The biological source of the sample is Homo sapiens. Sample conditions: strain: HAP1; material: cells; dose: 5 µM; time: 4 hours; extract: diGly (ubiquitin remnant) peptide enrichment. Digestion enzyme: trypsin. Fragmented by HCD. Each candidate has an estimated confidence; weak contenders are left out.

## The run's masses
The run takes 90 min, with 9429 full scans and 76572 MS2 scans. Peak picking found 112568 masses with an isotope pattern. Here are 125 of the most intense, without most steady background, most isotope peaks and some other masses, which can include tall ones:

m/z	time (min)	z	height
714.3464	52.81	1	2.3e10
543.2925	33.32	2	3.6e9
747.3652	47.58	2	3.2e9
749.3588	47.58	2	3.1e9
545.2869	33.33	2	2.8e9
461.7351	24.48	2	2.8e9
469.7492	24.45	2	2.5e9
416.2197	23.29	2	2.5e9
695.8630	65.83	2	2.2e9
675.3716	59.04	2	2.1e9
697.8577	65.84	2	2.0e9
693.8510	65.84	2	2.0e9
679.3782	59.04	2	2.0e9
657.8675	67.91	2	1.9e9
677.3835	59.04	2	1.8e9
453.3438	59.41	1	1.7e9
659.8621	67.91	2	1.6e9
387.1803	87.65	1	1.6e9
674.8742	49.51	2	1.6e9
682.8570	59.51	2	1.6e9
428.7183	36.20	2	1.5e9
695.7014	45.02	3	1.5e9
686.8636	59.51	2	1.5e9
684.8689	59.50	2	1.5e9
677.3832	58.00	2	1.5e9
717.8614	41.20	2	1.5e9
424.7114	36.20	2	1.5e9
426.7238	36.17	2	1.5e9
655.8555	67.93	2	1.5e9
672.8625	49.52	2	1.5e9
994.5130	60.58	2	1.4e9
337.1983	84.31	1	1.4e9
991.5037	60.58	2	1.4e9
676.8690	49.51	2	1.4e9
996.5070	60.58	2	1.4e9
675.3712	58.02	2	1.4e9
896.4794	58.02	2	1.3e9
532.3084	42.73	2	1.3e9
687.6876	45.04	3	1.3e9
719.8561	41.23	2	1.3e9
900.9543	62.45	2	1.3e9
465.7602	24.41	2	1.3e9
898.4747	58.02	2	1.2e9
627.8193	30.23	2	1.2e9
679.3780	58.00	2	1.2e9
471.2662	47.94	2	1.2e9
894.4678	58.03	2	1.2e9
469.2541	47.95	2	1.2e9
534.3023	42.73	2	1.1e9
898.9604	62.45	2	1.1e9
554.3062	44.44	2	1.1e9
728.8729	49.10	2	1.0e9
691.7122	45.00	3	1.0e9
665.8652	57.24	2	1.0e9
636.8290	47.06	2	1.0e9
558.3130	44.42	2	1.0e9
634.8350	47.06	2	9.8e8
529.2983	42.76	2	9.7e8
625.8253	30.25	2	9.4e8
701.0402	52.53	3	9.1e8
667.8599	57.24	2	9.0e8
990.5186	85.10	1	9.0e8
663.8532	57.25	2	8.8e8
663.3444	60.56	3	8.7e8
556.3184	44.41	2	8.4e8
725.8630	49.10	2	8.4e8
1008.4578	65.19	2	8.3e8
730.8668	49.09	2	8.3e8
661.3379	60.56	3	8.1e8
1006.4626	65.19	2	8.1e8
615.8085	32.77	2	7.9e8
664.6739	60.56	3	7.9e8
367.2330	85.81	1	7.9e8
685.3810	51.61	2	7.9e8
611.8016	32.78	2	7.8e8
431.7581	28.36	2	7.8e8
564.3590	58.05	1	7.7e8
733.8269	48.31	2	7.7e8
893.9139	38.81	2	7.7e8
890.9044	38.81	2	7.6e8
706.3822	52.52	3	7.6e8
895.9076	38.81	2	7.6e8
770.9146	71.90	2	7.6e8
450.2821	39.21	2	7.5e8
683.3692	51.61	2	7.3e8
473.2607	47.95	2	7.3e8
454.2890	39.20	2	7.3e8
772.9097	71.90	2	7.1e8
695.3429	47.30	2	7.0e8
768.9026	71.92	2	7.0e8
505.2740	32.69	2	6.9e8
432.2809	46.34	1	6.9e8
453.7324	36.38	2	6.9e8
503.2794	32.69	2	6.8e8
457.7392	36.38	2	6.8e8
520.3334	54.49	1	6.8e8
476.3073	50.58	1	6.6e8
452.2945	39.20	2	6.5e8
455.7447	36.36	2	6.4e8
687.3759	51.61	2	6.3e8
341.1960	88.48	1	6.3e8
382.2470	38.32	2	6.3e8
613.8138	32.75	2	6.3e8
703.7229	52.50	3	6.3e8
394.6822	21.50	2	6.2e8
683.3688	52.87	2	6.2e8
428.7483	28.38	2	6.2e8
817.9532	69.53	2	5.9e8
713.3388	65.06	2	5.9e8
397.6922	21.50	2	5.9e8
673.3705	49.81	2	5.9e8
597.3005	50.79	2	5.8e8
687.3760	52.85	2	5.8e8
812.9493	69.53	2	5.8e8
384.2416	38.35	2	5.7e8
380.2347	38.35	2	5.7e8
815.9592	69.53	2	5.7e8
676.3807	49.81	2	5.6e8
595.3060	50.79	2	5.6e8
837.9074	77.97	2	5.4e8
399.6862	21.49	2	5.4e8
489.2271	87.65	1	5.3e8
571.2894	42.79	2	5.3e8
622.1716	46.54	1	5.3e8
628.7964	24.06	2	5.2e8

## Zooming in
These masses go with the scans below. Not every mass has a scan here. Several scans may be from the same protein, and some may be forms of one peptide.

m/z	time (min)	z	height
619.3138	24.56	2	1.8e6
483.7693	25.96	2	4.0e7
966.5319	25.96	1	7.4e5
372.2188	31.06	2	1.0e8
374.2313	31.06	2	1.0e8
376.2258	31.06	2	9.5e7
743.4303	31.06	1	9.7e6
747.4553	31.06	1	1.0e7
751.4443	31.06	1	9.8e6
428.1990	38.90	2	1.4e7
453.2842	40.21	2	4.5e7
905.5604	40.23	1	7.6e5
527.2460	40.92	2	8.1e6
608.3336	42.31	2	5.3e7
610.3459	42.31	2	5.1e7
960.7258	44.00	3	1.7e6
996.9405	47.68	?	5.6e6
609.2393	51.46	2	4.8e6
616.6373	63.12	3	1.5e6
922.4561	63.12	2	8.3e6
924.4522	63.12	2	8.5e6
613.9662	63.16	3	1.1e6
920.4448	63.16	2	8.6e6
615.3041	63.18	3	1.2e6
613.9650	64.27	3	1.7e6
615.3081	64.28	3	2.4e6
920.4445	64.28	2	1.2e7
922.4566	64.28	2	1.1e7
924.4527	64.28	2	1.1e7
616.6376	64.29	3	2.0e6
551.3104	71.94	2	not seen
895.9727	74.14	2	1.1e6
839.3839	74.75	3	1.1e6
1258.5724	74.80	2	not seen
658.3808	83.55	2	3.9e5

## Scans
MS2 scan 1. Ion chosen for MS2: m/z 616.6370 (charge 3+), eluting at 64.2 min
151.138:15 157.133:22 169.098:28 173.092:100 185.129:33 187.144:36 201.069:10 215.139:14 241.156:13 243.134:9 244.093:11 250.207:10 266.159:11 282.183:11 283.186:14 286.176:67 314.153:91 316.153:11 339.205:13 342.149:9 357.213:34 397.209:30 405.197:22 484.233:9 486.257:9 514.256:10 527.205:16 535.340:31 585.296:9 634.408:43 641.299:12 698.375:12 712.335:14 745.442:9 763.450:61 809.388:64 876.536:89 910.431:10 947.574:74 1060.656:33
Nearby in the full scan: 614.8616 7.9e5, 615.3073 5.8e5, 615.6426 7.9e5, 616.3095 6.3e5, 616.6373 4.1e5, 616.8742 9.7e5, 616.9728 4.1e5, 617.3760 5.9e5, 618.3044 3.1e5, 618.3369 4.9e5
Peptide candidates:
1. C[+125.0477]IPALDSLTPANEDQK[+8.0142] 0.90
Peak annotations: 201.07 a1, 266.16 y2-NH3, 282.18 IPA internal, 283.19 y2, 314.15 a2, 316.15 LDS internal, 342.15 b2, 397.21 PALD internal, 405.20 y7²⁺, 641.30 y5, 712.34 y6, 809.39 y7, 910.43 y8

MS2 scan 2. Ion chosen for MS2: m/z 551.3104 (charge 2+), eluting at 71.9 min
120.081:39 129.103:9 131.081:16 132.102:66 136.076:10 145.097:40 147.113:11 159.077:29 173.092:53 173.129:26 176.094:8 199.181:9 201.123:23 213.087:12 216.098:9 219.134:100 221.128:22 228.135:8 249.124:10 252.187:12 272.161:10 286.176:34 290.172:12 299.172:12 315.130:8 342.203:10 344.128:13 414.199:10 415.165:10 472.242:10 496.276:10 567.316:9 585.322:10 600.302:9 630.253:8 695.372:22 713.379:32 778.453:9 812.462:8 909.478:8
Peptide candidates:
1. TALLDAAGVASL 0.99
Peak annotations: 131.08 AS-CO internal, 132.10 y1, 145.10 a2, 159.08 AS internal, 173.09 b2, 201.12 y2-H2O, 219.13 y2, 228.14 AGV internal, 272.16 y3-H2O, 286.18 b3, 290.17 y3, 299.17 AAGV internal, 315.13 DAAG internal, 342.20 LLD internal, 496.28 b5-H2O, 567.32 b6-H2O, 585.32 b6, 695.37 b8-H2O, 713.38 b8, 812.46 b9

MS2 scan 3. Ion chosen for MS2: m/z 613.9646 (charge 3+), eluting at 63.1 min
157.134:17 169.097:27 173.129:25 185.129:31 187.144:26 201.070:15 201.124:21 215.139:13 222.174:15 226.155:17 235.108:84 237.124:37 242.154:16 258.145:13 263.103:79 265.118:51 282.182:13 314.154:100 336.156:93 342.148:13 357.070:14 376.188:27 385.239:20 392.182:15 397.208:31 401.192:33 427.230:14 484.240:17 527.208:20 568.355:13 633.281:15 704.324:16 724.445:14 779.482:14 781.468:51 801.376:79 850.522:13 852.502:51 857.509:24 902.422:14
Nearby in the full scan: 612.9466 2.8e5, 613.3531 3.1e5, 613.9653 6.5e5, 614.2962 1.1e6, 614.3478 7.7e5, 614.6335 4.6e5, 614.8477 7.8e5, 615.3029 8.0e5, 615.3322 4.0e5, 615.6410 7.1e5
Against scan 1, the neutral mass is about 8.02 Da lighter. Shared peaks include scan 1's b2. Moved by the same mass, divided by the ion's charge: scan 1's y5 to 633.28, y6 to 704.32, y7 to 801.38, y7²⁺ to 401.19, y8 to 902.42.
Peptide candidates:
1. C[+125.0477]IPALDSLTPANEDQK 0.90
Peak annotations: 201.07 a1, 258.15 y2-NH3, 282.18 IPA internal, 314.15 a2, 342.15 b2, 392.18 y7-H2O²⁺, 397.21 PALD internal, 401.19 y7²⁺, 484.24 PALDS internal, 527.21 PANED internal, 633.28 y5, 704.32 y6, 801.38 y7, 902.42 y8

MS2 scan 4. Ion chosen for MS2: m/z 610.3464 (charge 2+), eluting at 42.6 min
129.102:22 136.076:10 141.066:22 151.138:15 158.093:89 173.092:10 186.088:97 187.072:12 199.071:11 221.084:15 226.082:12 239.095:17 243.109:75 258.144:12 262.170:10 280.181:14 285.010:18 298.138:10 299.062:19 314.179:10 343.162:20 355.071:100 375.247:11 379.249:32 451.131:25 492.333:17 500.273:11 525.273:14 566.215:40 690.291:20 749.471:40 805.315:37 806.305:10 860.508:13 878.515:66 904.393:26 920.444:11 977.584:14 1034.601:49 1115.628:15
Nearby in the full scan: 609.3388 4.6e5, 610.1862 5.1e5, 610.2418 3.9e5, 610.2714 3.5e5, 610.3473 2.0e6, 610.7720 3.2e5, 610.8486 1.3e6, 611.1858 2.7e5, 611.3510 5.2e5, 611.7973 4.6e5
Peptide candidates:
1. NAGVEGSLIVEK(+4) 0.99
Peak annotations: 151.14 y1, 158.09 a2, 186.09 b2, 187.07 EG internal, 226.08 b3-NH3, 243.11 b3, 258.14 GSL internal, 262.17 y2-H2O, 280.18 y2, 343.16 GVEG internal, 379.25 y3, 492.33 y4, 749.47 y7, 860.51 y8-H2O, 878.52 y8, 977.58 y9, 1034.60 y10

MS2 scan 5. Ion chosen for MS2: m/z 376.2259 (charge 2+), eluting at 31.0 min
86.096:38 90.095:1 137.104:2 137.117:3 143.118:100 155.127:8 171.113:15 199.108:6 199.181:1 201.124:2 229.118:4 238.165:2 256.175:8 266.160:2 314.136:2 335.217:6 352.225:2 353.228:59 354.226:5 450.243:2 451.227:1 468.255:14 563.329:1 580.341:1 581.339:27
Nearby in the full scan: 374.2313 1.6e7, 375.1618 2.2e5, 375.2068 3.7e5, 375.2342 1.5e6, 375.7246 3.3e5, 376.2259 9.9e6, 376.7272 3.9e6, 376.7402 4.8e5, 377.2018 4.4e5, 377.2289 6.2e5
Peptide candidates:
1. GIIDPTK(+8) 0.99
Peak annotations: 86.10 imm L/I, 137.12 y1-H2O, 143.12 a2, 155.13 y1, 171.11 b2, 199.11 PT internal, 201.12 ID-CO internal, 229.12 ID internal, 238.17 y2-H2O, 256.18 y2, 314.14 DPT internal, 335.22 y3-H2O, 353.23 y3, 450.24 y4-H2O, 451.23 y4-NH3, 468.26 y4, 563.33 y5-H2O, 581.34 y5

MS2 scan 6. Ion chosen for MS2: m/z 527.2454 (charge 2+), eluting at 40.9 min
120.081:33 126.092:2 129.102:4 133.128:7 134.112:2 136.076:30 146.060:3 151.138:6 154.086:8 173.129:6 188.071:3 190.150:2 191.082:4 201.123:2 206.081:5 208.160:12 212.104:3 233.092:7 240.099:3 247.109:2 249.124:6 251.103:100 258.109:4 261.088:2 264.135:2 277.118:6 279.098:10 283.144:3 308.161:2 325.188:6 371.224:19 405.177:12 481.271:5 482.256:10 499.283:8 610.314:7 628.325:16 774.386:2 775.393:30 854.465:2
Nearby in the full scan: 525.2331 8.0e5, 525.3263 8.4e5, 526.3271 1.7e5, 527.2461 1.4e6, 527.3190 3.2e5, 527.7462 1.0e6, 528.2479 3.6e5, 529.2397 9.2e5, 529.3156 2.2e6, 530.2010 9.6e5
Peptide candidates:
1. DYFEQYGK(+4) 0.99
Peak annotations: 120.08 imm F, 133.13 y1-H2O, 134.11 y1-NH3, 136.08 imm Y, 151.14 y1, 190.15 y2-H2O, 208.16 y2, 240.10 EQ-H2O internal, 249.12 FE-CO internal, 251.10 a2, 258.11 EQ internal, 261.09 b2-H2O, 277.12 FE internal, 279.10 b2, 371.22 y3, 405.18 FEQ internal, 481.27 y4-H2O, 482.26 y4-NH3, 499.28 y4, 610.31 y5-H2O, 628.33 y5, 775.39 y6

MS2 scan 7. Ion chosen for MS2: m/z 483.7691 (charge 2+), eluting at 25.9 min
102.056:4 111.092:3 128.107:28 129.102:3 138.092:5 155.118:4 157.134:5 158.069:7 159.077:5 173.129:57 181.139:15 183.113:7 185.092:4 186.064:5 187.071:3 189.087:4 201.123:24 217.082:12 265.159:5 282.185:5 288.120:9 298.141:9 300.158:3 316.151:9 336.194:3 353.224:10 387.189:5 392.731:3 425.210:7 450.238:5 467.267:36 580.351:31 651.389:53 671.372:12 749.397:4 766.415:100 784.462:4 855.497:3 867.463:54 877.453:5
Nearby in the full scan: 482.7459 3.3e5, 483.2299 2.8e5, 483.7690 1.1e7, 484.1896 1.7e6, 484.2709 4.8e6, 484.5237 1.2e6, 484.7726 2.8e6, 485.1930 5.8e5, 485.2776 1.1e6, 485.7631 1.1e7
Peptide candidates:
1. VTDALNATR(+6) 0.99
Peak annotations: 159.08 DA-CO internal, 173.13 a2, 181.14 y1, 183.11 b2-H2O, 187.07 DA internal, 189.09 TD-CO internal, 201.12 b2, 217.08 TD internal, 265.16 y2-NH3, 282.19 y2, 288.12 TDA internal, 298.14 b3-H2O, 300.16 DAL internal, 316.15 b3, 336.19 y3-NH3, 353.22 y3, 387.19 b4, 450.24 y4-NH3, 467.27 y4, 580.35 y5, 651.39 y6, 766.42 y7, 867.46 y8

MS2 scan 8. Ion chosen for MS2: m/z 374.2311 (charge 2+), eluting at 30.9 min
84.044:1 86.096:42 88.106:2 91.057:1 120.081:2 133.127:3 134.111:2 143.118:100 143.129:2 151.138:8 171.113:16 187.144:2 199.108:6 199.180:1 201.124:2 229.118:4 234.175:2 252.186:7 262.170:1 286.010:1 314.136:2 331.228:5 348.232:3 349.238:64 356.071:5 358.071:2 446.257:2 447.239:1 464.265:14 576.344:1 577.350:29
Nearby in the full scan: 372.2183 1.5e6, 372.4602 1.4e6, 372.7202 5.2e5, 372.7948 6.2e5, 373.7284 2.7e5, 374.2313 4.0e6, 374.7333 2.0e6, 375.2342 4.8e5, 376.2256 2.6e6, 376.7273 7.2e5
Against scan 5, this peptide measures about 3.99 Da lighter. Recurring here: that scan's b2. Moved by the same mass: scan 5's y1 to 151.14, y2 to 252.19, y3 to 349.24, y4 to 464.27, y5 to 577.35.
Peptide candidates:
1. GIIDPTK(+4) 0.99
Peak annotations: 86.10 imm L/I, 133.13 y1-H2O, 134.11 y1-NH3, 143.12 a2, 151.14 y1, 171.11 b2, 199.11 PT internal, 201.12 ID-CO internal, 229.12 ID internal, 234.18 y2-H2O, 252.19 y2, 314.14 DPT internal, 331.23 y3-H2O, 349.24 y3, 446.26 y4-H2O, 447.24 y4-NH3, 464.27 y4, 577.35 y5

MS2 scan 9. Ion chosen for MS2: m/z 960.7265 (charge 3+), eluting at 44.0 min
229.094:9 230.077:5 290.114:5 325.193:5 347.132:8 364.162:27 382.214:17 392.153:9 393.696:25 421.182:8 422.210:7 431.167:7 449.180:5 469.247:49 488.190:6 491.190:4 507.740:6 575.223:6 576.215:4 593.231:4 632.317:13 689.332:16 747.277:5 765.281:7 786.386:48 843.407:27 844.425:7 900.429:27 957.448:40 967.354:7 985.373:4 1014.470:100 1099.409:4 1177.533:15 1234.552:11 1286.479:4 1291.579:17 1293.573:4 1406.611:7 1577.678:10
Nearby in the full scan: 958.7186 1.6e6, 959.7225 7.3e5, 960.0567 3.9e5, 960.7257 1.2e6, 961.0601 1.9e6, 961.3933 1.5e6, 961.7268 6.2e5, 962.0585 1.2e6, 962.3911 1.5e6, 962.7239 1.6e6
Peptide candidates:
1. GGGGYGGSGDGYNGFGNDGGYGGGGPGYSGGSR(+6) 0.99
Peak annotations: 229.09 b4, 230.08 ND internal, 325.19 y3, 364.16 a5, 382.21 y4, 392.15 b5, 393.70 y8²⁺, 421.18 a6, 422.21 y9²⁺, 431.17 b6-H2O, 449.18 b6, 469.25 y5, 488.19 b7-H2O, 507.74 y12²⁺, 575.22 b8-H2O, 593.23 b8, 689.33 y7, 747.28 b10-H2O, 765.28 b10, 786.39 y8, 843.41 y9, 900.43 y10, 957.45 y11, 967.35 b12-H2O, 985.37 b12, 1014.47 y12, 1099.41 b13, 1177.53 y13, 1234.55 y14, 1286.48 b15-NH3, 1291.58 y15, 1406.61 y16, 1577.68 y18

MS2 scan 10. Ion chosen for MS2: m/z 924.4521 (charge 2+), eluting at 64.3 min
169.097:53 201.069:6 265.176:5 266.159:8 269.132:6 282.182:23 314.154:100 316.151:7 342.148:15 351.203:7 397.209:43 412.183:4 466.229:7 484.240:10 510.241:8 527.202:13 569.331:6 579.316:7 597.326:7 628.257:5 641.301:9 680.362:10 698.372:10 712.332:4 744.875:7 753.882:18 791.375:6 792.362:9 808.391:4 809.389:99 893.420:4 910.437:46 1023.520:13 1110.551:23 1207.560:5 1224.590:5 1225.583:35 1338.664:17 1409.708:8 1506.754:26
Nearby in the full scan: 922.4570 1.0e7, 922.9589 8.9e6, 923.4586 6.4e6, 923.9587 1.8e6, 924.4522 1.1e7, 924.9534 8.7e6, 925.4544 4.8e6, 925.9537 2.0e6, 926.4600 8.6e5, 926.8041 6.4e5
The same neutral mass as scan 1, in a different charge state and at about the same time. The peaks in common include scan 1's b2, y5, y6, y7 and y8.
Peptide candidates:
1. C[+125.0477]IPALDSLTPANEDQK[+8.0142] 0.90
Peak annotations: 169.10 PA internal, 201.07 a1, 265.18 y2-H2O, 266.16 y2-NH3, 282.18 IPA internal, 314.15 a2, 316.15 LDS internal, 342.15 b2, 397.21 PALD internal, 412.18 PANE internal, 484.24 PALDS internal, 510.24 b4, 597.33 PALDSL internal, 641.30 y5, 712.33 y6, 744.88 y14-H2O²⁺, 753.88 y14²⁺, 791.38 y7-H2O, 792.36 y7-NH3, 809.39 y7, 910.44 y8, 1023.52 y9, 1110.55 y10, 1207.56 y11-H2O, 1225.58 y11, 1338.66 y12, 1409.71 y13, 1506.75 y14

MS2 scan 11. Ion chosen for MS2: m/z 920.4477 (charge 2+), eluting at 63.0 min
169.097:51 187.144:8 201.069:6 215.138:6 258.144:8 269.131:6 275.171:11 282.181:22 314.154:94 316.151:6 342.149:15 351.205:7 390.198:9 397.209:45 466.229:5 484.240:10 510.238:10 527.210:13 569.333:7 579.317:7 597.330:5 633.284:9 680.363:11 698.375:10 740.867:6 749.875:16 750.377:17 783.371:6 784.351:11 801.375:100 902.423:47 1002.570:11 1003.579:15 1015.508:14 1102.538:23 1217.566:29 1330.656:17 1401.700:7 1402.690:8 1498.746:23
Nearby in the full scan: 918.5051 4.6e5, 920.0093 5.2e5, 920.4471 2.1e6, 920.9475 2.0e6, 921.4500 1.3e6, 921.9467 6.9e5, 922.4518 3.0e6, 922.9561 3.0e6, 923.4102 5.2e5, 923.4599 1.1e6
The same neutral mass as scan 3, at another charge and at about the same time. Recurring here: that scan's b2, y5, y7 and y8.
Peptide candidates:
1. C[+125.0477]IPALDSLTPANEDQK 0.90
Peak annotations: 169.10 PA internal, 187.14 LT-CO internal, 201.07 a1, 215.14 LT internal, 258.14 y2-NH3, 275.17 y2, 282.18 IPA internal, 314.15 a2, 316.15 LDS internal, 342.15 b2, 390.20 y3, 397.21 PALD internal, 484.24 PALDS internal, 510.24 b4, 527.21 PANED internal, 597.33 PALDSL internal, 633.28 y5, 740.87 y14-H2O²⁺, 749.88 y14²⁺, 750.38 y14²⁺+i, 783.37 y7-H2O, 784.35 y7-NH3, 801.38 y7, 902.42 y8, 1015.51 y9, 1102.54 y10, 1217.57 y11, 1330.66 y12, 1401.70 y13, 1498.75 y14

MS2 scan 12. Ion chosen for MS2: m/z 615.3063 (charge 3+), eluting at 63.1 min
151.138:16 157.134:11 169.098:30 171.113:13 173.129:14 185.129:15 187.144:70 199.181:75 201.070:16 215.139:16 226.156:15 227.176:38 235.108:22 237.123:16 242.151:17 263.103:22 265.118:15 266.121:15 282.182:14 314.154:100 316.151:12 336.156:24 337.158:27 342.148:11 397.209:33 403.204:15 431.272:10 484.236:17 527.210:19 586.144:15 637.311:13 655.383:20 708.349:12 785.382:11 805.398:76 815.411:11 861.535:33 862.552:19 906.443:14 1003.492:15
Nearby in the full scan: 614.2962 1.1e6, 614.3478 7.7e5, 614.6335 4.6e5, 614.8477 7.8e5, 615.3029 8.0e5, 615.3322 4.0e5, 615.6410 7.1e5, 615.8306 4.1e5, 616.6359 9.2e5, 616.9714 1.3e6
Against scan 11, this peptide measures about 4.02 Da heavier. The peaks in common include scan 11's b2. Moved by the same mass: scan 11's y5 to 637.31, y7 to 805.40, y8 to 906.44.
Peptide candidates:
1. C[+125.0477]IPALDSLTPANEDQK[+4.0251] 0.90
Peak annotations: 151.14 y1, 201.07 a1, 282.18 IPA internal, 314.15 a2, 316.15 LDS internal, 342.15 b2, 397.21 PALD internal, 403.20 y7²⁺, 527.21 PANED internal, 637.31 y5, 708.35 y6, 805.40 y7, 906.44 y8

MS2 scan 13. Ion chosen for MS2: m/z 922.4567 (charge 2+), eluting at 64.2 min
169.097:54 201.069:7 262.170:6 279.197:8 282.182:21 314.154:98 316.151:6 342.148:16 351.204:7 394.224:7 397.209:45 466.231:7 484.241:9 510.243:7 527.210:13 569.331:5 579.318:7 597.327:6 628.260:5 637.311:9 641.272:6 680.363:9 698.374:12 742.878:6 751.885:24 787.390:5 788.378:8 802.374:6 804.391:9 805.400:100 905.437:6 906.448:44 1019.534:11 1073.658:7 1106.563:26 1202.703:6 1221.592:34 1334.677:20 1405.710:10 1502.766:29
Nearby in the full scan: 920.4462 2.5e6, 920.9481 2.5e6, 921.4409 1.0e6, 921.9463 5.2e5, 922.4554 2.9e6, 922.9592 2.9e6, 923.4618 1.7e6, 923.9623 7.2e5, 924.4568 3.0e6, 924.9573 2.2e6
Same neutral mass as scan 12, at another charge. Shared peaks include that scan's b2, y5, y7 and y8.
Peptide candidates:
1. C[+125.0477]IPALDSLTPANEDQK[+4.0251] 0.90
Peak annotations: 169.10 PA internal, 201.07 a1, 262.17 y2-NH3, 279.20 y2, 282.18 IPA internal, 314.15 a2, 316.15 LDS internal, 342.15 b2, 394.22 y3, 397.21 PALD internal, 484.24 PALDS internal, 510.24 b4, 527.21 PANED internal, 597.33 PALDSL internal, 637.31 y5, 742.88 y14-H2O²⁺, 751.89 y14²⁺, 787.39 y7-H2O, 788.38 y7-NH3, 805.40 y7, 906.45 y8, 1019.53 y9, 1106.56 y10, 1221.59 y11, 1334.68 y12, 1405.71 y13, 1502.77 y14

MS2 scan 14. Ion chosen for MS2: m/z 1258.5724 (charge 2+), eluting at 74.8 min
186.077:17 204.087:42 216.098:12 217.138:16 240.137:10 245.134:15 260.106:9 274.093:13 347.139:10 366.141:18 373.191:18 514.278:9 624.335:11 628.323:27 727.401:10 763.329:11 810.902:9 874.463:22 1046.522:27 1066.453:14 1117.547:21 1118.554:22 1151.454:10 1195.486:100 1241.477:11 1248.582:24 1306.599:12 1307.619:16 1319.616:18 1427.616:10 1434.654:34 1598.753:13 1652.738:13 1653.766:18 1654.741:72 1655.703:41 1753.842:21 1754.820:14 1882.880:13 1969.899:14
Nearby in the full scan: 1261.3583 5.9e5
Peptide candidates:
1. IMQSSSEVGYDAMAGDFVNMVEK(+8) 0.99
Peak annotations: 216.10 QS internal, 217.14 a2, 245.13 b2, 260.11 MQ internal, 347.14 MQS internal, 373.19 b3, 514.28 y4, 628.32 y5, 727.40 y6, 763.33 b7, 874.46 y7, 1046.52 y9, 1117.55 y10, 1118.55 y10+i, 1248.58 y11, 1319.62 y12, 1434.65 y13, 1654.74 y15, 1882.88 y17, 1969.90 y18

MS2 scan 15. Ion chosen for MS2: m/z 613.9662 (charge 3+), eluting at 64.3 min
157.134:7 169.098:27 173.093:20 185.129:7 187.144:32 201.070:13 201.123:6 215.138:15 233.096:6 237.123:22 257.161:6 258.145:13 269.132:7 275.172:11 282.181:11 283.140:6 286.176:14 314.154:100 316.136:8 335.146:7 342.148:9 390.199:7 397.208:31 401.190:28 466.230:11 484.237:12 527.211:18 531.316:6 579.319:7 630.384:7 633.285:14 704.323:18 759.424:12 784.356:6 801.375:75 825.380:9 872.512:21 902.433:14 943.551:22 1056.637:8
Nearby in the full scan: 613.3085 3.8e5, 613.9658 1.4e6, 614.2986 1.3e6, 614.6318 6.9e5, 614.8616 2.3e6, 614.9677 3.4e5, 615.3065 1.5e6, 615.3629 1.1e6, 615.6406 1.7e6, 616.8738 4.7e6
Same neutral mass as scan 11, in a different charge state. Shared peaks include scan 11's b2, y2, y3, y5 and y7.
Peptide candidates:
1. C[+125.0477]IPALDSLTPANEDQK 0.90
Peak annotations: 157.13 AL-CO internal, 169.10 PA internal, 185.13 AL internal, 187.14 LT-CO internal, 201.07 a1, 201.12 SL internal, 215.14 LT internal, 257.16 y2-H2O, 258.15 y2-NH3, 275.17 y2, 282.18 IPA internal, 283.14 PAN internal, 314.15 a2, 342.15 b2, 390.20 y3, 397.21 PALD internal, 401.19 y7²⁺, 527.21 PANED internal, 633.29 y5, 704.32 y6, 784.36 y7-NH3, 801.38 y7, 825.38 b7

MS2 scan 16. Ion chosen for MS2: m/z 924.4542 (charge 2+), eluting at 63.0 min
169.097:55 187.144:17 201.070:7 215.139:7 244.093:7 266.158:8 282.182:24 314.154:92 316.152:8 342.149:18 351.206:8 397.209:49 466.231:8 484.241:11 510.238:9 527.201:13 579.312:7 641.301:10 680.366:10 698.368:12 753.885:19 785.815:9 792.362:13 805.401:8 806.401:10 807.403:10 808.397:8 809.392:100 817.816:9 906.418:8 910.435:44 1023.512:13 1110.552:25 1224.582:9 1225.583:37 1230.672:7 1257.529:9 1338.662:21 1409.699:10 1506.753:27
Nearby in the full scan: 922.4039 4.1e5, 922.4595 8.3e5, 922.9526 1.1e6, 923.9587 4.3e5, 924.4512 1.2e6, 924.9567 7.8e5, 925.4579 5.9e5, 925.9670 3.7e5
Same precursor as scan 10. The peaks in common include that scan's y8, y9, y10, y11, y12, y13, y14 and y14²⁺.
Peptide candidates:
1. C[+125.0477]IPALDSLTPANEDQK[+8.0142] 0.90
Peak annotations: 169.10 PA internal, 187.14 LT-CO internal, 201.07 a1, 215.14 LT internal, 244.09 NE internal, 266.16 y2-NH3, 282.18 IPA internal, 314.15 a2, 316.15 LDS internal, 342.15 b2, 397.21 PALD internal, 484.24 PALDS internal, 510.24 b4, 641.30 y5, 753.89 y14²⁺, 792.36 y7-NH3, 809.39 y7, 910.44 y8, 1023.51 y9, 1110.55 y10, 1225.58 y11, 1338.66 y12, 1409.70 y13, 1506.75 y14

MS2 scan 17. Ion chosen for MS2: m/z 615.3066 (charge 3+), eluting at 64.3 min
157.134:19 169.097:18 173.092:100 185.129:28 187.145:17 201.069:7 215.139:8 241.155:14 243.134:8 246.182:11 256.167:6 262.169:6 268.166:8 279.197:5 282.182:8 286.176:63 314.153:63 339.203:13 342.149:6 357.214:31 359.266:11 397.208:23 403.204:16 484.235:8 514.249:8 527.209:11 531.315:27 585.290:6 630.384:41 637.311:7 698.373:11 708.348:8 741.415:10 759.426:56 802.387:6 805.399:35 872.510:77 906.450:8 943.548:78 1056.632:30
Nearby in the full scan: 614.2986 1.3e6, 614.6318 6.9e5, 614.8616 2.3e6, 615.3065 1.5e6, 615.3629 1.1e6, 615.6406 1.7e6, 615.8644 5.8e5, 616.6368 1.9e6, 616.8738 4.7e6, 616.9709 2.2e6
The same neutral mass as scan 13, in a different charge state and at about the same time. Recurring here: that scan's b2, y2, y5, y7 and y8.
Peptide candidates:
1. C[+125.0477]IPALDSLTPANEDQK[+4.0251] 0.90
Peak annotations: 201.07 a1, 262.17 y2-NH3, 279.20 y2, 314.15 a2, 342.15 b2, 403.20 y7²⁺, 637.31 y5, 708.35 y6, 805.40 y7, 906.45 y8

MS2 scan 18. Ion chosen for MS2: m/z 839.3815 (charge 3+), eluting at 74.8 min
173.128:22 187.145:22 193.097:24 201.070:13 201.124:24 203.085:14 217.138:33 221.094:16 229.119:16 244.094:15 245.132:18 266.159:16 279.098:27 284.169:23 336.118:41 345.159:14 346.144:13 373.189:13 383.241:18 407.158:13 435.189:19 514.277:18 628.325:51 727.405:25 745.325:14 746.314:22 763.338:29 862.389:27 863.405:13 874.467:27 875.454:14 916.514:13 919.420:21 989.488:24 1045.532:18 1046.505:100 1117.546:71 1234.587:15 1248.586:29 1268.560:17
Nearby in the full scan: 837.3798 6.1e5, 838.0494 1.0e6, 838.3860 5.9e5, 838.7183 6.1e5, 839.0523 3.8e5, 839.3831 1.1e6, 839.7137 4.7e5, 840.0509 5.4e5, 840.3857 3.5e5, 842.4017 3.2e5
Same neutral mass as scan 14, at another charge and at about the same time. The peaks in common include that scan's b3, b7, y4, y5, y7, y9, y10 and y11.
Peptide candidates:
1. IMQSSSEVGYDAMAGDFVNMVEK(+8) 0.99
Peak annotations: 193.10 GY-CO internal, 201.12 EV-CO internal, 203.09 AM internal, 217.14 a2, 221.09 GY internal, 229.12 EV internal, 244.09 AGD internal, 245.13 b2, 266.16 y2-H2O, 279.10 YD internal, 284.17 y2, 336.12 GYD internal, 345.16 VNM internal, 373.19 b3, 383.24 y3, 407.16 GYDA internal, 435.19 VGYD internal, 514.28 y4, 628.33 y5, 745.33 b7-H2O, 746.31 b7-NH3, 763.34 b7, 862.39 b8, 874.47 y7, 919.42 b9, 989.49 y8, 1046.51 y9, 1117.55 y10, 1248.59 y11, 1268.56 b12

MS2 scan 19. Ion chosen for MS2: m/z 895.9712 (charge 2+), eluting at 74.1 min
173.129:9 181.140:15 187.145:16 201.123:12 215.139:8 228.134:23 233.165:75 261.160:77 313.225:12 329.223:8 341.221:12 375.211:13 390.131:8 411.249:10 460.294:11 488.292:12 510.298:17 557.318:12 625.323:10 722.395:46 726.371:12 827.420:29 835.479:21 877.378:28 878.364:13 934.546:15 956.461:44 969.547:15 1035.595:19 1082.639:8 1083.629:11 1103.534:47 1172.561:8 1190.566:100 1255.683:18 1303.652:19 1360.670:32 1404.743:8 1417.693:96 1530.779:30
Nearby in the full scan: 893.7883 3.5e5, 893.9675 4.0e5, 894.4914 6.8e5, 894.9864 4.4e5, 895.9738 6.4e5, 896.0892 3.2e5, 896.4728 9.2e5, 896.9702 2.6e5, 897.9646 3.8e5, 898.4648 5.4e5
Peptide candidates:
1. LFIGGLSFETTDESLR(+6) 0.99
Peak annotations: 173.13 LS-CO internal, 181.14 y1, 201.12 LS internal, 228.13 IGG internal, 233.17 a2, 261.16 b2, 341.22 IGGL internal, 460.29 a5, 488.29 b5, 510.30 y4, 625.32 y5, 726.37 y6, 827.42 y7, 835.48 b8, 956.46 y8, 1103.53 y9, 1172.56 y10-H2O, 1190.57 y10, 1303.65 y11, 1360.67 y12, 1417.69 y13, 1530.78 y14

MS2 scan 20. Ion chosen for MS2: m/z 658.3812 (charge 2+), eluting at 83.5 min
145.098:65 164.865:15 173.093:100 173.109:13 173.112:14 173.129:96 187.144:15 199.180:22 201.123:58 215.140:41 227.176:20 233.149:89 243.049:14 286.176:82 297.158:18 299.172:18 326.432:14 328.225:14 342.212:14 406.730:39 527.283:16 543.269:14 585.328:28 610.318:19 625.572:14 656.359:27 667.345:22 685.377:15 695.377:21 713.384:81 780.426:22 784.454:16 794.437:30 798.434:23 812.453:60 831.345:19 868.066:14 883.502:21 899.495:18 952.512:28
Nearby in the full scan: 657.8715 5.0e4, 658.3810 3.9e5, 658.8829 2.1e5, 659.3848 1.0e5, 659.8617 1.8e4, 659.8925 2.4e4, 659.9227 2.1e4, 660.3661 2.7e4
Against scan 2, the neutral mass is about 214.14 Da heavier. Shared peaks include scan 2's b2, b3, b6, b8 and b9.
Peptide candidates:
1. TALLDAAGVASLLT 0.99
Peak annotations: 145.10 a2, 173.09 b2, 173.13 SL-CO internal, 199.18 LL-CO internal, 201.12 SL internal, 215.14 y2-H2O, 227.18 LL internal, 233.15 y2, 286.18 b3, 299.17 AAGV internal, 328.23 y3-H2O, 585.33 b6, 656.36 b7, 695.38 b8-H2O, 713.38 b8, 784.45 y9-H2O, 794.44 b9-H2O, 812.45 b9, 883.50 b10, 899.50 y10-H2O, 952.51 b11-H2O

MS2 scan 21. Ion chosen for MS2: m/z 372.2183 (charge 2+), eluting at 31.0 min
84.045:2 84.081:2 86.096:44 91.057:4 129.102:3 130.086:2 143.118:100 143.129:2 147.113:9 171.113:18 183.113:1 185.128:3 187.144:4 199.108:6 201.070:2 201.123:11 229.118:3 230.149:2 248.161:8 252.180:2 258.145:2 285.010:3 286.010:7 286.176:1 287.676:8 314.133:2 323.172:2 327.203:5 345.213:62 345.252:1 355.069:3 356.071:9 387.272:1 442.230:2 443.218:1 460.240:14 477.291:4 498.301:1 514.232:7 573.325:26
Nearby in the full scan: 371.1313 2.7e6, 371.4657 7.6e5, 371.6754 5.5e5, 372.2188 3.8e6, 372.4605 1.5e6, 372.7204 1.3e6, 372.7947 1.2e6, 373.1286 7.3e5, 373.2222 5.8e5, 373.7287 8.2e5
Against scan 8, this peptide measures about 4.03 Da lighter. Shared peaks include scan 8's b2. Moved by the same mass: scan 8's y1 to 147.11, y2 to 248.16, y3 to 345.21, y4 to 460.24, y5 to 573.33.
Peptide candidates:
1. GIIDPTK 0.99
Peak annotations: 84.08 imm K-NH3, 86.10 imm L/I, 129.10 y1-H2O, 130.09 y1-NH3, 143.12 a2, 147.11 y1, 171.11 b2, 199.11 PT internal, 201.12 ID-CO internal, 229.12 ID internal, 230.15 y2-H2O, 248.16 y2, 314.13 DPT internal, 327.20 y3-H2O, 345.21 y3, 442.23 y4-H2O, 443.22 y4-NH3, 460.24 y4, 573.33 y5

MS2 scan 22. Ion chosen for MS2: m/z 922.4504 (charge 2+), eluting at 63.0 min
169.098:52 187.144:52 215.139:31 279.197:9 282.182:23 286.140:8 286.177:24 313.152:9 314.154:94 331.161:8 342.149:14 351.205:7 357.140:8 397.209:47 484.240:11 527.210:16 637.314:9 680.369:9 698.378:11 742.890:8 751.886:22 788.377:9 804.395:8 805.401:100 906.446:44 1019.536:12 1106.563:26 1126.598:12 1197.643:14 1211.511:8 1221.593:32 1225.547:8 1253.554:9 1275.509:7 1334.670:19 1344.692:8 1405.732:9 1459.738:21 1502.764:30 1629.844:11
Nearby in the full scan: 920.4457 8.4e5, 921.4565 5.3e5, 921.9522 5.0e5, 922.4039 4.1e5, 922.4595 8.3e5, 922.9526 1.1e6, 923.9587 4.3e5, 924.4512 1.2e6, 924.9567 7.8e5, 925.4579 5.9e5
Same neutral mass as scan 12, in a different charge state and at about the same time. Recurring here: scan 12's b2, y5, y7 and y8.
Peptide candidates:
1. C[+125.0477]IPALDSLTPANEDQK[+4.0251] 0.90
Peak annotations: 169.10 PA internal, 187.14 LT-CO internal, 215.14 LT internal, 279.20 y2, 282.18 IPA internal, 314.15 a2, 342.15 b2, 397.21 PALD internal, 484.24 PALDS internal, 527.21 PANED internal, 637.31 y5, 751.89 y14²⁺, 788.38 y7-NH3, 805.40 y7, 906.45 y8, 1019.54 y9, 1106.56 y10, 1221.59 y11, 1334.67 y12, 1502.76 y14

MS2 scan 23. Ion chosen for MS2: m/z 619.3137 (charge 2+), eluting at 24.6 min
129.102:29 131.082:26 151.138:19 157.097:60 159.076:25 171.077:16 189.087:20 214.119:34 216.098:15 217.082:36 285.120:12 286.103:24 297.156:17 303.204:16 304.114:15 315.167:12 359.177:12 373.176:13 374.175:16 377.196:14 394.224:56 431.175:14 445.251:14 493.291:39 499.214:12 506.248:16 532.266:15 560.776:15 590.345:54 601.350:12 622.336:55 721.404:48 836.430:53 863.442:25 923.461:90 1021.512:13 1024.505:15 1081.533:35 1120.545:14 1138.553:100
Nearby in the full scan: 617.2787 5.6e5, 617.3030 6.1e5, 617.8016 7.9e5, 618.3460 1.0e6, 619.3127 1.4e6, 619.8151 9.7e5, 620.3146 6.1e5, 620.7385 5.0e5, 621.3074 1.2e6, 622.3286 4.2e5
Peptide candidates:
1. VGGTSDVEVNEK(+4) 0.99
Peak annotations: 129.10 a2, 131.08 GT-CO internal, 151.14 y1, 157.10 b2, 159.08 GT internal, 171.08 TS-H2O internal, 189.09 TS internal, 214.12 b3, 216.10 GGT internal, 286.10 TSD-H2O internal, 297.16 b4-H2O, 304.11 TSD internal, 315.17 b4, 377.20 y3-NH3, 394.22 y3, 431.18 SDVE internal, 493.29 y4, 499.21 b6-H2O, 532.27 y10-H2O²⁺, 560.78 y11-H2O²⁺, 622.34 y5, 721.40 y6, 836.43 y7, 923.46 y8, 1024.51 y9, 1081.53 y10, 1120.55 y11-H2O, 1138.55 y11

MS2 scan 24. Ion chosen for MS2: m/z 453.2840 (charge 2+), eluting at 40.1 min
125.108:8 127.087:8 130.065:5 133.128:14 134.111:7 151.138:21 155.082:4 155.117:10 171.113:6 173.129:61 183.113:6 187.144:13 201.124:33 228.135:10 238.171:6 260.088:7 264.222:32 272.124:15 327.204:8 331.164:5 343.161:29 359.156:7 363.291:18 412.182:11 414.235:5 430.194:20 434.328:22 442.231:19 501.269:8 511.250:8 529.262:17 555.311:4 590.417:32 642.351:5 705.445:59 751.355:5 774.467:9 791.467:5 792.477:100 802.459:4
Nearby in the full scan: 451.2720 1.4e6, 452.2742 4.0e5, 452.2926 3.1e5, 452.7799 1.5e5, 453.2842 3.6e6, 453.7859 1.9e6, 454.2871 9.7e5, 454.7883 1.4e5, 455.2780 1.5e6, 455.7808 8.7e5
Peptide candidates:
1. LSDGVAVLK(+4) 0.99
Peak annotations: 133.13 y1-H2O, 134.11 y1-NH3, 151.14 y1, 171.11 VA internal, 173.13 a2, 183.11 b2-H2O, 201.12 b2, 228.14 GVA internal, 260.09 SDG internal, 264.22 y2, 272.12 DGV internal, 327.20 GVAV internal, 343.16 DGVA internal, 359.16 SDGV internal, 363.29 y3, 434.33 y4, 590.42 y6, 642.35 b7, 705.45 y7, 774.47 y8-H2O, 792.48 y8

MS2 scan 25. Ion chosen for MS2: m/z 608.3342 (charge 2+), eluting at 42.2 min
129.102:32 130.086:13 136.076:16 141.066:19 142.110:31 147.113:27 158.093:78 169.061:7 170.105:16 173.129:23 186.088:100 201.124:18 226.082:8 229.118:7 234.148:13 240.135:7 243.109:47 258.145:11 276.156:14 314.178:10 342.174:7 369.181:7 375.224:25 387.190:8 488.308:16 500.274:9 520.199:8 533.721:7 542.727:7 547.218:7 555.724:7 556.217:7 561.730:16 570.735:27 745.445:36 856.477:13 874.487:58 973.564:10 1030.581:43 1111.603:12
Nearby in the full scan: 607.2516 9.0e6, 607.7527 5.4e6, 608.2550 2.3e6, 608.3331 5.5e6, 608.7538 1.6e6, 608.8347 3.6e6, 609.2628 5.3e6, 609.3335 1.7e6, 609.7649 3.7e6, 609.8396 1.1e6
Against scan 4, the neutral mass is about 4.02 Da lighter. Recurring here: that scan's b2 and b3. Moved by the same mass: that scan's y1 to 147.11, y2 to 276.16, y3 to 375.22, y4 to 488.31, y7 to 745.45.
Peptide candidates:
1. NAGVEGSLIVEK 0.99
Peak annotations: 129.10 y1-H2O, 130.09 y1-NH3, 147.11 y1, 158.09 a2, 169.06 b2-NH3, 173.13 SL-CO internal, 186.09 b2, 201.12 SL internal, 226.08 b3-NH3, 229.12 VE internal, 243.11 b3, 258.15 y2-H2O, 276.16 y2, 342.17 b4, 375.22 y3, 387.19 EGSL internal, 488.31 y4, 745.45 y7, 856.48 y8-H2O, 874.49 y8, 973.56 y9, 1030.58 y10

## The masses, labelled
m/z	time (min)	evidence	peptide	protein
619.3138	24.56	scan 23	VGGTSDVEVNEK(+4)	HSPD1
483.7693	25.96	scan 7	VTDALNATR(+6)	HSPD1
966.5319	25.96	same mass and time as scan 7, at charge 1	VTDALNATR(+6)	HSPD1
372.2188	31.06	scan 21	GIIDPTK	HSPD1
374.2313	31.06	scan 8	GIIDPTK(+4)	HSPD1
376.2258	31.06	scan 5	GIIDPTK(+8)	HSPD1
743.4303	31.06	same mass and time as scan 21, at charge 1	GIIDPTK	HSPD1
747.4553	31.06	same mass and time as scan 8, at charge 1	GIIDPTK(+4)	HSPD1
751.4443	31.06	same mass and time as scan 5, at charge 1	GIIDPTK(+8)	HSPD1
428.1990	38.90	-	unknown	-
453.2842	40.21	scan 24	LSDGVAVLK(+4)	HSPD1
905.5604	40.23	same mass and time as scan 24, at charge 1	LSDGVAVLK(+4)	HSPD1
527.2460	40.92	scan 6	DYFEQYGK(+4)	HNRNPA1 (or a close relative)
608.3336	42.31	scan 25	NAGVEGSLIVEK	HSPD1
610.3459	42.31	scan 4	NAGVEGSLIVEK(+4)	HSPD1
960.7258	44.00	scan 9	GGGGYGGSGDGYNGFGNDGGYGGGGPGYSGGSR(+6)	HNRNPA1
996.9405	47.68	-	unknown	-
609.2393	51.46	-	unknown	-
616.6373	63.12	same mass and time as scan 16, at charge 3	C[+125.0477]IPALDSLTPANEDQK[+8.0142]	HSPD1
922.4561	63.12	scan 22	C[+125.0477]IPALDSLTPANEDQK[+4.0251]	HSPD1
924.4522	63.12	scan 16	C[+125.0477]IPALDSLTPANEDQK[+8.0142]	HSPD1
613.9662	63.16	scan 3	C[+125.0477]IPALDSLTPANEDQK	HSPD1
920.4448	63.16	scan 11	C[+125.0477]IPALDSLTPANEDQK	HSPD1
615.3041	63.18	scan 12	C[+125.0477]IPALDSLTPANEDQK[+4.0251]	HSPD1
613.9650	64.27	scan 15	C[+125.0477]IPALDSLTPANEDQK	HSPD1
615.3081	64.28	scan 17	C[+125.0477]IPALDSLTPANEDQK[+4.0251]	HSPD1
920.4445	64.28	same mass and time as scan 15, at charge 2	C[+125.0477]IPALDSLTPANEDQK	HSPD1
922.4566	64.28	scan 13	C[+125.0477]IPALDSLTPANEDQK[+4.0251]	HSPD1
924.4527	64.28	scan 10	C[+125.0477]IPALDSLTPANEDQK[+8.0142]	HSPD1
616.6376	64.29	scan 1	C[+125.0477]IPALDSLTPANEDQK[+8.0142]	HSPD1
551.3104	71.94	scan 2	TALLDAAGVASL	HSPD1
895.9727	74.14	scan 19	LFIGGLSFETTDESLR(+6)	HNRNPA1 (or a close relative)
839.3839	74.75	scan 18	IMQSSSEVGYDAMAGDFVNMVEK(+8)	HSPD1
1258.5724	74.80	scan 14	IMQSSSEVGYDAMAGDFVNMVEK(+8)	HSPD1
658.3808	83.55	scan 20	TALLDAAGVASLLT	HSPD1

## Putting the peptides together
- Scans 1, 2, 3, 4, 5, 7, 8, 10, 11, 12, 13, 14, 15, 16, 17, 18, 20, 21, 22, 23, 24 and 25: 9 peptides of 60 kDa heat shock protein, mitochondrial (HSPD1, P10809). These scans cover residues 397-417, 421-429, 447-462, 482-523 and 527-540 of its 573 residues.
- Scans 6, 9 and 19: 3 peptides of Heterogeneous nuclear ribonucleoprotein A1 (HNRNPA1, P09651). These scans cover residues 16-31, 123-130 and 233-265 of its 372 residues. 2 of the peptides could also come from a close relative.